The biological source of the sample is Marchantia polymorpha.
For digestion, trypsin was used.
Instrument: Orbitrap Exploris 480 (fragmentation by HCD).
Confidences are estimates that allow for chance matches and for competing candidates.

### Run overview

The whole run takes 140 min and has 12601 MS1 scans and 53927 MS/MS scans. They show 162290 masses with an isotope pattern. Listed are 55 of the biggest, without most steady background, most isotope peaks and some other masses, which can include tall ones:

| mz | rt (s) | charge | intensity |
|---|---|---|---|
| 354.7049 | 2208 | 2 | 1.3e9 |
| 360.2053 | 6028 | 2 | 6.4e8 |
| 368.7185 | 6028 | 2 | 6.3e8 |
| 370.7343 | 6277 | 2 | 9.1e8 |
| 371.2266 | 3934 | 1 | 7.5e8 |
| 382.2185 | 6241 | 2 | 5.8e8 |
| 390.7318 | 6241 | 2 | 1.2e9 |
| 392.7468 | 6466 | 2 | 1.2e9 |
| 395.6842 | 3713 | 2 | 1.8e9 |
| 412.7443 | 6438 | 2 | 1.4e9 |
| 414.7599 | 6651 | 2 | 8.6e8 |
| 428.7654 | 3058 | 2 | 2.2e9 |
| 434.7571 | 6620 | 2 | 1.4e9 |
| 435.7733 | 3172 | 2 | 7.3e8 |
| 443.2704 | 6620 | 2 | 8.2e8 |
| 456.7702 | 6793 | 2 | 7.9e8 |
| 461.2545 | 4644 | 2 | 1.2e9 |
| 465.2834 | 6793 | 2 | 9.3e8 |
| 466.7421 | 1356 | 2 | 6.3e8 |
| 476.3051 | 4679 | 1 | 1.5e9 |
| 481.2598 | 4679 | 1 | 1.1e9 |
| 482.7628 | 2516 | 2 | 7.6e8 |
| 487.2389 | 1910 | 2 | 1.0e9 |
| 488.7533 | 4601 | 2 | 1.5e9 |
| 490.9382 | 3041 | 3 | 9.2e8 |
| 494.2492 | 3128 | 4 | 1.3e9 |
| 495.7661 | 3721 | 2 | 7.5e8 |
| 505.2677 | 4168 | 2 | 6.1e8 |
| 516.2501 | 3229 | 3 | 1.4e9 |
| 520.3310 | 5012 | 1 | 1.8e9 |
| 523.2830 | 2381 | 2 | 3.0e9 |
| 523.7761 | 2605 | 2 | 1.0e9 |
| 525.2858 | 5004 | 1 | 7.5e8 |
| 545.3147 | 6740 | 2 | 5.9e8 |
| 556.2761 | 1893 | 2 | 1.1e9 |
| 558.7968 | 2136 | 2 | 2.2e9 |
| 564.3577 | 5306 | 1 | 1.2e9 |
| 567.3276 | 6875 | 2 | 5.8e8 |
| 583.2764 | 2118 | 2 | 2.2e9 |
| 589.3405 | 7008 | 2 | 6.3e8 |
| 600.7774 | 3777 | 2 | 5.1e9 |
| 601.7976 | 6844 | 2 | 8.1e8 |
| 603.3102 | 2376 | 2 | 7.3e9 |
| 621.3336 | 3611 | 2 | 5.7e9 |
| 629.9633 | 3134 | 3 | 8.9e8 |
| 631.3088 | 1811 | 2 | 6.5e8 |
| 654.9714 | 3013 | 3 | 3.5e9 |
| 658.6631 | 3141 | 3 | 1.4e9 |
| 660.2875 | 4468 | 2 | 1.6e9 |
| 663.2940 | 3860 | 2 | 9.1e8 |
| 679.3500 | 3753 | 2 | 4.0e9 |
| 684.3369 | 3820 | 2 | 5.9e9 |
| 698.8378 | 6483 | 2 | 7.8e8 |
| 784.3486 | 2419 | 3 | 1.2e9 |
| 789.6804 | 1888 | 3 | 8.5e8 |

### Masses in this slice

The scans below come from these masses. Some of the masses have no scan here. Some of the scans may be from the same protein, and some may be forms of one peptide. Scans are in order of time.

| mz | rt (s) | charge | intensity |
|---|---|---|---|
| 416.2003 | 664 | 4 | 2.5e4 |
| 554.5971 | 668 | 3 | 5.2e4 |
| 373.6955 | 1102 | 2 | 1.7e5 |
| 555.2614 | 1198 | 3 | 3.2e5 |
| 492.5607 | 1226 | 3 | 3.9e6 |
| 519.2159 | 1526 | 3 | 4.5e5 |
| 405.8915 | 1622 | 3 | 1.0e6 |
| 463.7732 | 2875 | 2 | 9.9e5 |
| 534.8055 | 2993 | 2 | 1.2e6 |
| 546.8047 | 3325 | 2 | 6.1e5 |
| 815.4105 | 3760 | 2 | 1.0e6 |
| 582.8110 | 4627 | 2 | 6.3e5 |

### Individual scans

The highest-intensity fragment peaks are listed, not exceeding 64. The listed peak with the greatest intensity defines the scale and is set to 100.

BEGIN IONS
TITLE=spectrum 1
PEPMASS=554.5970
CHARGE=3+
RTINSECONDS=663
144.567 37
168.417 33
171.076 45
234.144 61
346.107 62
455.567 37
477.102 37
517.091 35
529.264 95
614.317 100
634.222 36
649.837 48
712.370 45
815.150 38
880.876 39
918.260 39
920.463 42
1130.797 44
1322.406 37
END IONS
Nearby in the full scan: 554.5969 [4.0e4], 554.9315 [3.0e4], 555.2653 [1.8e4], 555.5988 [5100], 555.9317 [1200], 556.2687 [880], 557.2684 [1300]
Candidate sequences:
- ESM(ox)AAVHAHVNQHSK, probability 90%
Protein: NPH3 domain-containing protein (Mp_5g17270, A0AAF6BJA3)
Labelled peaks: [(234.144, "y2"), (712.370, "y6"), (920.463, "y8"), (529.264, "y9++"), (614.317, "y11++"), (649.837, "y12++"), (346.107, "b3-H2O")]

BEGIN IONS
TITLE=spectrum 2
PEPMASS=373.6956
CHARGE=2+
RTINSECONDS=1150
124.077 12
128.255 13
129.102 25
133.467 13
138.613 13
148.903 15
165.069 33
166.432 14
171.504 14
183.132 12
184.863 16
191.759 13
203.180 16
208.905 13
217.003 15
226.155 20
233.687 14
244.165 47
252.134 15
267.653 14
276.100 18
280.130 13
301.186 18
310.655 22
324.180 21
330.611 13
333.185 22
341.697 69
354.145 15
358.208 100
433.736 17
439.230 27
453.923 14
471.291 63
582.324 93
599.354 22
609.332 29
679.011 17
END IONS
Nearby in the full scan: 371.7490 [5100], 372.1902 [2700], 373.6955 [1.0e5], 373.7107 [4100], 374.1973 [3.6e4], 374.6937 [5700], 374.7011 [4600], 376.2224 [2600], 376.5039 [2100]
Candidate sequences:
- M(ox)AGLNPK, probability 95%
Protein: Thaumatin-like protein (AXG93_4202s1120, A0A176WFW7)
Labelled peaks: [(244.165, "y2"), (358.208, "y3"), (471.291, "y4"), (599.354, "y6"), (276.100, "b3"), (129.102, "y1-H2O"), (226.155, "y2-H2O"), (582.324, "y6-NH3"), (439.230, "b5-CH4SO"), (341.697, "parent-CH4SO++")]

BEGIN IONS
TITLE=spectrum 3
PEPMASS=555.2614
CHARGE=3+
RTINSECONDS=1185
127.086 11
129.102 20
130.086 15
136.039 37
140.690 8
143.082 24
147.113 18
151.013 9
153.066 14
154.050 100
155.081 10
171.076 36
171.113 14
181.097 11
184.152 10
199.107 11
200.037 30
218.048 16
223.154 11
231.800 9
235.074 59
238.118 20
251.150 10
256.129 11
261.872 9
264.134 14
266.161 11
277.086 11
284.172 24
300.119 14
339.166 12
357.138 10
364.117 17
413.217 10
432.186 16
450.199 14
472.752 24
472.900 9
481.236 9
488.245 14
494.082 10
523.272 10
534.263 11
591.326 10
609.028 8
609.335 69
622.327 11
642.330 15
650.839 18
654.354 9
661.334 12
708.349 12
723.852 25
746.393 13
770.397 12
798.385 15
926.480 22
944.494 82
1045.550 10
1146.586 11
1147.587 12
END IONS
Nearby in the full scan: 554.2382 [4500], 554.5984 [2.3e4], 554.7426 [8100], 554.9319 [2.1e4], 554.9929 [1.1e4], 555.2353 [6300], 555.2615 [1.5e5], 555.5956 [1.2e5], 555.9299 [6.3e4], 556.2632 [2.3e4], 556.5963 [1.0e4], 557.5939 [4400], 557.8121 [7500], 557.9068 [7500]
Candidate sequences:
- SM(ox)EGPTTPTHPVEHK, probability 99%
Protein: NPH3 domain-containing protein (Mp_5g17270, A0AAF6BJA3)
Labelled peaks: [(147.113, "y1"), (284.172, "y2"), (413.217, "y3"), (609.335, "y5"), (746.393, "y6"), (944.494, "y8"), (472.752, "y8++"), (1045.550, "y9"), (523.272, "y9++"), (1146.586, "y10"), (622.327, "y11++"), (650.839, "y12++"), (235.074, "b2"), (364.117, "b3"), (129.102, "y1-H2O"), (130.086, "y1-NH3"), (266.161, "y2-H2O"), (591.326, "y5-H2O"), (926.480, "y8-H2O"), (642.330, "y12-NH3++"), (171.076, "b2-CH4SO"), (300.119, "b3-CH4SO"), (357.138, "b4-CH4SO"), (238.118, "int GPT-H2O"), (256.129, "int GPT"), (661.334, "int PTHPVE"), (1147.587, "y10 13C")]

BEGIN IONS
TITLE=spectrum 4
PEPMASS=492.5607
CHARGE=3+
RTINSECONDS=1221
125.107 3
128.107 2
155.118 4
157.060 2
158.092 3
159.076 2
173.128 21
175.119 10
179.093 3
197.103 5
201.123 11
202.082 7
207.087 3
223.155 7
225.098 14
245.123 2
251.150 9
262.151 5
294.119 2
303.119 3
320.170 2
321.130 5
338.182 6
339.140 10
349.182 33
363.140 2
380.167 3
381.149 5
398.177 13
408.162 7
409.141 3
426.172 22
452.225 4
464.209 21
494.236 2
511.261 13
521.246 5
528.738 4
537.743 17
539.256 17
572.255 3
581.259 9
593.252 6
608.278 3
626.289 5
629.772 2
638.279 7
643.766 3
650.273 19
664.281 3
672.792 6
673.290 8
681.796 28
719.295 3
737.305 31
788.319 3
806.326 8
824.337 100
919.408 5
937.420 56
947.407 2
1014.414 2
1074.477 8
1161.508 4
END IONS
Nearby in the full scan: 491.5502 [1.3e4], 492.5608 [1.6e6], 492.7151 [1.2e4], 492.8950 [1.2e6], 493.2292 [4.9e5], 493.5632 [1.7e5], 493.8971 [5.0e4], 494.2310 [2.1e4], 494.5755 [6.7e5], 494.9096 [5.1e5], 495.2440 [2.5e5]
Candidate sequences:
- LSNSHLSSGEDSSR, probability 99%
Protein: NPH3 domain-containing protein (Mp_5g17270, A0AAF6BJA3)
Labelled peaks: [(175.119, "y1"), (262.151, "y2"), (349.182, "y3"), (464.209, "y4"), (593.252, "y5"), (650.273, "y6"), (737.305, "y7"), (824.337, "y8"), (937.420, "y9"), (1074.477, "y10"), (537.743, "y10++"), (1161.508, "y11"), (581.259, "y11++"), (638.279, "y12++"), (681.796, "y13++"), (201.123, "b2"), (539.256, "b5"), (158.092, "y1-NH3"), (245.123, "y2-NH3"), (719.295, "y7-H2O"), (806.326, "y8-H2O"), (919.408, "y9-H2O"), (528.738, "y10-H2O++"), (572.255, "y11-H2O++"), (629.772, "y12-NH3++"), (672.792, "y13-H2O++"), (673.290, "y13-NH3++"), (521.246, "b5-H2O"), (173.128, "a2"), (511.261, "a5"), (197.103, "int SH-CO"), (202.082, "int SN"), (207.087, "int SH-H2O"), (223.155, "int HL-CO"), (225.098, "int SH"), (251.150, "int HL"), (320.170, "int SHL-H2O"), (321.130, "int NSH-H2O"), (338.182, "int SHL"), (339.140, "int NSH"), (426.172, "int SNSH"), (452.225, "int NSHL")]

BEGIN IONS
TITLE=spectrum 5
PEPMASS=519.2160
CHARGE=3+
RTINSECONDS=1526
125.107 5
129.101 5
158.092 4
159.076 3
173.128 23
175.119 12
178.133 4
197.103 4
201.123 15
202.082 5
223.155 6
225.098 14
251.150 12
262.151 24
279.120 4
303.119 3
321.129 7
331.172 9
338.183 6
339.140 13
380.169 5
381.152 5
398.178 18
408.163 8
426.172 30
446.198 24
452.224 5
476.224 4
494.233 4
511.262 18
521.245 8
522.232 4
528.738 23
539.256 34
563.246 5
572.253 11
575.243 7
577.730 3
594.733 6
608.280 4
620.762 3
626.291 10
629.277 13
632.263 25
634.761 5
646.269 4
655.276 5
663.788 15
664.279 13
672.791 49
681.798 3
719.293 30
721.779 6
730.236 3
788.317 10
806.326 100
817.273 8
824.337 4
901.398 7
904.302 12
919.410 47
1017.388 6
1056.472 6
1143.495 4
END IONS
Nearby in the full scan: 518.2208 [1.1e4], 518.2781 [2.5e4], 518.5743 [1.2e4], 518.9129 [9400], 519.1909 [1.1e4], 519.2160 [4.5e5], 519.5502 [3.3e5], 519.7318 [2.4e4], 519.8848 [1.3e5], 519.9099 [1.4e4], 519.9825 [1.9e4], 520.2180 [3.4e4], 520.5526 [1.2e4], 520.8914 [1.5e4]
Compared with scan 4, the neutral mass is about 79.97 Da heavier. The peaks in common include that scan's b2, b5, y1 and y2. Moved by the same mass, divided by the ion's charge: scan 4's y6 to 730.236, y7 to 817.273, y8 to 904.302, y9 to 1017.388, y10++ to 577.730.
Candidate sequences:
- LSNSHLSSGEDS(ph)SR, probability 90%
- LSNSHLSSGEDSS(ph)R, probability 5%
The site of the modification is ambiguous.
Protein: NPH3 domain-containing protein (Mp_5g17270, A0AAF6BJA3)
Labelled peaks, assuming the first: [(175.119, "y1"), (262.151, "y2"), (730.236, "y6"), (817.273, "y7"), (904.302, "y8"), (1017.388, "y9"), (577.730, "y10++"), (721.779, "y13++"), (201.123, "b2"), (539.256, "b5"), (158.092, "y1-NH3"), (331.172, "y3-H3PO4"), (446.198, "y4-H3PO4"), (575.243, "y5-H3PO4"), (632.263, "y6-H3PO4"), (719.293, "y7-H3PO4"), (806.326, "y8-H3PO4"), (919.410, "y9-H3PO4"), (1056.472, "y10-H3PO4"), (528.738, "y10-H3PO4++"), (1143.495, "y11-H3PO4"), (572.253, "y11-H3PO4++"), (629.277, "y12-H3PO4++"), (672.791, "y13-H3PO4++"), (521.245, "b5-H2O"), (522.232, "b5-NH3"), (173.128, "a2"), (511.262, "a5"), (197.103, "int SH-CO"), (202.082, "int SN"), (223.155, "int HL-CO"), (225.098, "int SH"), (251.150, "int HL"), (321.129, "int NSH-H2O"), (338.183, "int SHL"), (339.140, "int NSH"), (426.172, "int SNSH"), (452.224, "int NSHL")]

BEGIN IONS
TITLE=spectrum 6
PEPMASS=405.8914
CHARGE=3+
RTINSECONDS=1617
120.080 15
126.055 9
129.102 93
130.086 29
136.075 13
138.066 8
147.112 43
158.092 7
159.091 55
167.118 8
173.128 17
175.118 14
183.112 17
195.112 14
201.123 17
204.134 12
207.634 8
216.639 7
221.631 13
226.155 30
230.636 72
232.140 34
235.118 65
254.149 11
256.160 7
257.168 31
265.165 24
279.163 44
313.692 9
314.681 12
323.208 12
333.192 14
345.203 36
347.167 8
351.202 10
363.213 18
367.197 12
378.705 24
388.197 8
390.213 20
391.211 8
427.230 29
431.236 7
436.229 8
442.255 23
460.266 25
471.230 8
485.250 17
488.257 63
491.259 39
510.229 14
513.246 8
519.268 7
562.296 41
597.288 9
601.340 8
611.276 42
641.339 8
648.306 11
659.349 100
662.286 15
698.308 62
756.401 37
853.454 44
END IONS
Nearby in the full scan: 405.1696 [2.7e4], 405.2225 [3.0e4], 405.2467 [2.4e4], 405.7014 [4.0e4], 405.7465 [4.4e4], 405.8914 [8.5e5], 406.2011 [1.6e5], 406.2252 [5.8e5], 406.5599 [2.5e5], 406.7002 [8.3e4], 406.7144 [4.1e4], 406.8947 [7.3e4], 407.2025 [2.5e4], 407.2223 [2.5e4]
Candidate sequences:
- HPKPPPATGWK, probability 99%
Protein: NPH3 domain-containing protein (Mp_5g17270, A0AAF6BJA3)
Labelled peaks: [(147.112, "y1"), (333.192, "y2"), (390.213, "y3"), (491.259, "y4"), (562.296, "y5"), (659.349, "y6"), (756.401, "y7"), (378.705, "y7++"), (853.454, "y8"), (427.230, "y8++"), (235.118, "b2"), (363.213, "b3"), (460.266, "b4"), (230.636, "b4++"), (279.163, "b5++"), (129.102, "y1-H2O"), (130.086, "y1-NH3"), (641.339, "y6-H2O"), (345.203, "b3-H2O"), (442.255, "b4-H2O"), (221.631, "b4-H2O++"), (167.118, "int PP-CO"), (195.112, "int PP"), (226.155, "int PK"), (323.208, "int PKP"), (367.197, "int PPAT"), (513.246, "int PATGW"), (159.091, "immonium W")]

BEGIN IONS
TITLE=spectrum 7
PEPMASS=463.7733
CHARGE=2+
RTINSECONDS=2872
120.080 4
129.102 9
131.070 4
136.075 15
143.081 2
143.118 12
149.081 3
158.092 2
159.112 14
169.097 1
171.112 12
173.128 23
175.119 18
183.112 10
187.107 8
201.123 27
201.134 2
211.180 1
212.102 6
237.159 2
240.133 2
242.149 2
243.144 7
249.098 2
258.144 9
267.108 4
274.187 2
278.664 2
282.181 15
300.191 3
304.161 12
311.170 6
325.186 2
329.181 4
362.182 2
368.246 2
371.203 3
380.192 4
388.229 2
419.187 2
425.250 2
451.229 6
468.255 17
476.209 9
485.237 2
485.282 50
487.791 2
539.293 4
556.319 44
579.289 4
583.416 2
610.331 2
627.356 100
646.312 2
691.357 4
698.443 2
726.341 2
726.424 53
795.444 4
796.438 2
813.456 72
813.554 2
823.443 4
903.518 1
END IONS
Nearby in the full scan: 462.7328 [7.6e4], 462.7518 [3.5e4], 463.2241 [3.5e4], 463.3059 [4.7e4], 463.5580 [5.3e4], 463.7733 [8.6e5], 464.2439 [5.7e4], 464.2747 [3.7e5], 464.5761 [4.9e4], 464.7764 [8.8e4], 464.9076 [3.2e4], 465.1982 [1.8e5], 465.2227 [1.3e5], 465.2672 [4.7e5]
Candidate sequences:
- ISVAAPNVR, probability 99%
Protein: DUF647 domain-containing protein (AXG93_625s1260, A0A176VFG0)
Labelled peaks: [(175.119, "y1"), (274.187, "y2"), (388.229, "y3"), (485.282, "y4"), (243.144, "y4++"), (556.319, "y5"), (278.664, "y5++"), (627.356, "y6"), (726.424, "y7"), (813.456, "y8"), (201.123, "b2"), (300.191, "b3"), (158.092, "y1-NH3"), (371.203, "y3-NH3"), (468.255, "y4-NH3"), (539.293, "y5-NH3"), (610.331, "y6-NH3"), (795.444, "y8-H2O"), (183.112, "b2-H2O"), (282.181, "b3-H2O"), (173.128, "a2"), (143.081, "int AA"), (143.118, "int VA-CO"), (159.112, "int SV-CO"), (169.097, "int AP"), (171.112, "int VA"), (187.107, "int SV"), (212.102, "int PN"), (240.133, "int AAP"), (242.149, "int VAA"), (258.144, "int SVA"), (311.170, "int PNV"), (329.181, "int SVAA")]

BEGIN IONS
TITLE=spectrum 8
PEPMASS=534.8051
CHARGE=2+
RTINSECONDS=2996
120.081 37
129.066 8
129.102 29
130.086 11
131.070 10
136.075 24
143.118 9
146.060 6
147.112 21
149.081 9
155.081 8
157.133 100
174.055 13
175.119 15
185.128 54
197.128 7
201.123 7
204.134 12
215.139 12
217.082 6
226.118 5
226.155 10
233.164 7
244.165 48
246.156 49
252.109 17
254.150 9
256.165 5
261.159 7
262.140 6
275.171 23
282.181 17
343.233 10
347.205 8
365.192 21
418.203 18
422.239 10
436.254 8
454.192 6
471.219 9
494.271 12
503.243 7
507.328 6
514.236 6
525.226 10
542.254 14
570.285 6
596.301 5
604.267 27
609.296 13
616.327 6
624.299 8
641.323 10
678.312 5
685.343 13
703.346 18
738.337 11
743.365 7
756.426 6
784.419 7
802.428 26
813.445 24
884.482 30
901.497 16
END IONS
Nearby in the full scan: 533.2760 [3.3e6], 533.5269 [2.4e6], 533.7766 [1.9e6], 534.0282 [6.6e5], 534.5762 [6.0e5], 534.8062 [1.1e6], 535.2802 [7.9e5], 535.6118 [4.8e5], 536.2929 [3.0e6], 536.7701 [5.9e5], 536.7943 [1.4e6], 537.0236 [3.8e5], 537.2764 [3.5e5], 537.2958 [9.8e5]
Candidate sequences:
- ALAGAENVVPK, probability 99%
Protein: Uncoupling protein (AXG93_154s1840, A0A176VIK5)
Labelled peaks: [(147.112, "y1"), (244.165, "y2"), (343.233, "y3"), (756.426, "y7"), (813.445, "y8"), (884.482, "y9"), (185.128, "b2"), (256.165, "b3"), (129.102, "y1-H2O"), (130.086, "y1-NH3"), (226.155, "y2-H2O"), (609.296, "b7-H2O"), (157.133, "a2")]

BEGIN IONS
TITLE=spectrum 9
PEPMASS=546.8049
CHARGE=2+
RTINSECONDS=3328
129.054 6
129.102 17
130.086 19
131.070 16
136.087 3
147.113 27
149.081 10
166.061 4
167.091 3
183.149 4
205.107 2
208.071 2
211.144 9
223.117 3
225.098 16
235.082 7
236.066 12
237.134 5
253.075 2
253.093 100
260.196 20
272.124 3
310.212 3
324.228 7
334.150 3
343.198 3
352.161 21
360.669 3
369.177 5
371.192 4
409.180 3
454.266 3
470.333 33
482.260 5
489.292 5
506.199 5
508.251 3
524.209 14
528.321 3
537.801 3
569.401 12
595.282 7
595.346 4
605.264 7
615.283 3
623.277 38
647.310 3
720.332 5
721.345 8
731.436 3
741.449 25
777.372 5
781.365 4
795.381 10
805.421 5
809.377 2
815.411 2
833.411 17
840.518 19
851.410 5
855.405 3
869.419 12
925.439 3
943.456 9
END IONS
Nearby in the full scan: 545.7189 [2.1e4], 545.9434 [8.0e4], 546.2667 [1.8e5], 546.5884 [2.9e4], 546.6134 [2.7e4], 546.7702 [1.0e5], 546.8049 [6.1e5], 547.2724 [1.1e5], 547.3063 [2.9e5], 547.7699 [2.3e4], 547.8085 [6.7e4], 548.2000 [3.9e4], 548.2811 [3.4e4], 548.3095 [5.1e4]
Candidate sequences:
- DHVGDVPLIK, probability 99%
Protein: Uncoupling protein (AXG93_154s1840, A0A176VIK5)
Labelled peaks: [(147.113, "y1"), (260.196, "y2"), (470.333, "y4"), (569.401, "y5"), (741.449, "y7"), (840.518, "y8"), (489.292, "y9++"), (253.093, "b2"), (352.161, "b3"), (409.180, "b4"), (524.209, "b5"), (623.277, "b6"), (720.332, "b7"), (360.669, "b7++"), (833.411, "b8"), (129.102, "y1-H2O"), (130.086, "y1-NH3"), (235.082, "b2-H2O"), (334.150, "b3-H2O"), (506.199, "b5-H2O"), (605.264, "b6-H2O"), (815.411, "b8-H2O"), (225.098, "a2"), (595.282, "a6"), (805.421, "a8"), (537.801, "parent-H2O++"), (183.149, "int PL-CO"), (211.144, "int PL"), (237.134, "int HV"), (272.124, "int VGD"), (310.212, "int VPL"), (324.228, "int PLI"), (369.177, "int GDVP"), (371.192, "int VGDV")]

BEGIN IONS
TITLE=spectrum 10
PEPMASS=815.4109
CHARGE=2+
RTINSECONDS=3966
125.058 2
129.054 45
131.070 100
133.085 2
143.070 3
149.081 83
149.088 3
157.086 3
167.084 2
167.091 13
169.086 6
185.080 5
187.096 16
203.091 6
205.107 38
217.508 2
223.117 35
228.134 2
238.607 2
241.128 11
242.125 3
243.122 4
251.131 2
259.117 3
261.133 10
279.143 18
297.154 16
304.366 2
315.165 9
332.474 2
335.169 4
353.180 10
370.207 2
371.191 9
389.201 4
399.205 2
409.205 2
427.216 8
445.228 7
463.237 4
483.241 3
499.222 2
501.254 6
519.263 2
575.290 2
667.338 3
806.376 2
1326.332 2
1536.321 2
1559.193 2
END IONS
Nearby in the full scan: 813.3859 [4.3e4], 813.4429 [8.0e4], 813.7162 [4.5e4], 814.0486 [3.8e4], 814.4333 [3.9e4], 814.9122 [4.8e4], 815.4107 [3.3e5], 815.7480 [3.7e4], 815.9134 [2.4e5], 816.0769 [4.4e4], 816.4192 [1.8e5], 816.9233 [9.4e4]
Candidate sequences: unidentified

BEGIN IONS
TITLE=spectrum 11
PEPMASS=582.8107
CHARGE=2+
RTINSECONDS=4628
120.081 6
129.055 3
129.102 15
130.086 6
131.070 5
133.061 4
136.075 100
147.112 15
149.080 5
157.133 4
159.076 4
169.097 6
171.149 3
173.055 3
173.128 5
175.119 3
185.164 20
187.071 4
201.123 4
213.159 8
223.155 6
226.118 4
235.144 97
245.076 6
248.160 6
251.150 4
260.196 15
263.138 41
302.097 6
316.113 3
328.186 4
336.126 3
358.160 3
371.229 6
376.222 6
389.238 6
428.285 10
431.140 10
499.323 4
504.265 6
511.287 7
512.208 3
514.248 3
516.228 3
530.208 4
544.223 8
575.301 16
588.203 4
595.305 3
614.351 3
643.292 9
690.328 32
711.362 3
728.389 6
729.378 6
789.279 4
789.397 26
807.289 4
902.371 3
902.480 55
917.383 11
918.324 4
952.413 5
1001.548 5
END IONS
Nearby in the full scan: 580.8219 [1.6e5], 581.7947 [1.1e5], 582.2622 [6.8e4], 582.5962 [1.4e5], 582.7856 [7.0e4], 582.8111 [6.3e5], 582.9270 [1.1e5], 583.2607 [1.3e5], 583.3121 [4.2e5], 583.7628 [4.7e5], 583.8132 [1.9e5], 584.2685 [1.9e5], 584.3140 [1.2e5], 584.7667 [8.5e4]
Candidate sequences:
- YVLVDADELK, probability 99%
Protein: Exocyst complex component (Mp_1g07700, A0AAF6AMN4)
Labelled peaks: [(147.112, "y1"), (260.196, "y2"), (389.238, "y3"), (504.265, "y4"), (575.301, "y5"), (690.328, "y6"), (789.397, "y7"), (902.480, "y8"), (1001.548, "y9"), (263.138, "b2"), (376.222, "b3"), (129.102, "y1-H2O"), (130.086, "y1-NH3"), (371.229, "y3-H2O"), (235.144, "a2"), (159.076, "int DA-CO"), (185.164, "int VL-CO"), (187.071, "int DA"), (213.159, "int VL"), (245.076, "int DE"), (302.097, "int DAD"), (316.113, "int ADE"), (328.186, "int LVD"), (358.160, "int DEL"), (431.140, "int DADE"), (136.075, "immonium Y")]

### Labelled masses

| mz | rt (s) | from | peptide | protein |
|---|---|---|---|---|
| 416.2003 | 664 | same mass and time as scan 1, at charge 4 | ESM(ox)AAVHAHVNQHSK | NPH3 domain-containing protein (A0AAF6BJA3) |
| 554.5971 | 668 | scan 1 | ESM(ox)AAVHAHVNQHSK | NPH3 domain-containing protein (A0AAF6BJA3) |
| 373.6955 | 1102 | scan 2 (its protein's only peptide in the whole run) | M(ox)AGLNPK | Thaumatin-like protein (A0A176WFW7) (rests on one peptide) |
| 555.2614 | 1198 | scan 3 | SM(ox)EGPTTPTHPVEHK | NPH3 domain-containing protein (A0AAF6BJA3) |
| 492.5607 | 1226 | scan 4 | LSNSHLSSGEDSSR | NPH3 domain-containing protein (A0AAF6BJA3) |
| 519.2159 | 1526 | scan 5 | LSNSHLSSGEDS(ph)SR (site uncertain) | NPH3 domain-containing protein (A0AAF6BJA3) |
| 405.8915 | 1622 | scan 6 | HPKPPPATGWK | NPH3 domain-containing protein (A0AAF6BJA3) |
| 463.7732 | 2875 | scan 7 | ISVAAPNVR | DUF647 domain-containing protein (A0A176VFG0) |
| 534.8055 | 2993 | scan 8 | ALAGAENVVPK | Uncoupling protein (A0A176VIK5) |
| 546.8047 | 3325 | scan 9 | DHVGDVPLIK | Uncoupling protein (A0A176VIK5) |
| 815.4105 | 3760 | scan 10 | unassigned | - |
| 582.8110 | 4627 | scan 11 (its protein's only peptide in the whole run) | YVLVDADELK | Exocyst complex component (A0AAF6AMN4) (rests on one peptide) |

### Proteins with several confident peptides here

- Scans 1, 3, 4, 5 and 6: 4 peptides of NPH3 domain-containing protein (Mp_5g17270, A0AAF6BJA3). These scans cover residues 684-694, 870-884 and 971-999 of its 1016 residues.
- Scans 8 and 9: 2 peptides of Uncoupling protein (AXG93_154s1840, A0A176VIK5). These scans cover residues 184-194 and 247-256 of its 480 residues.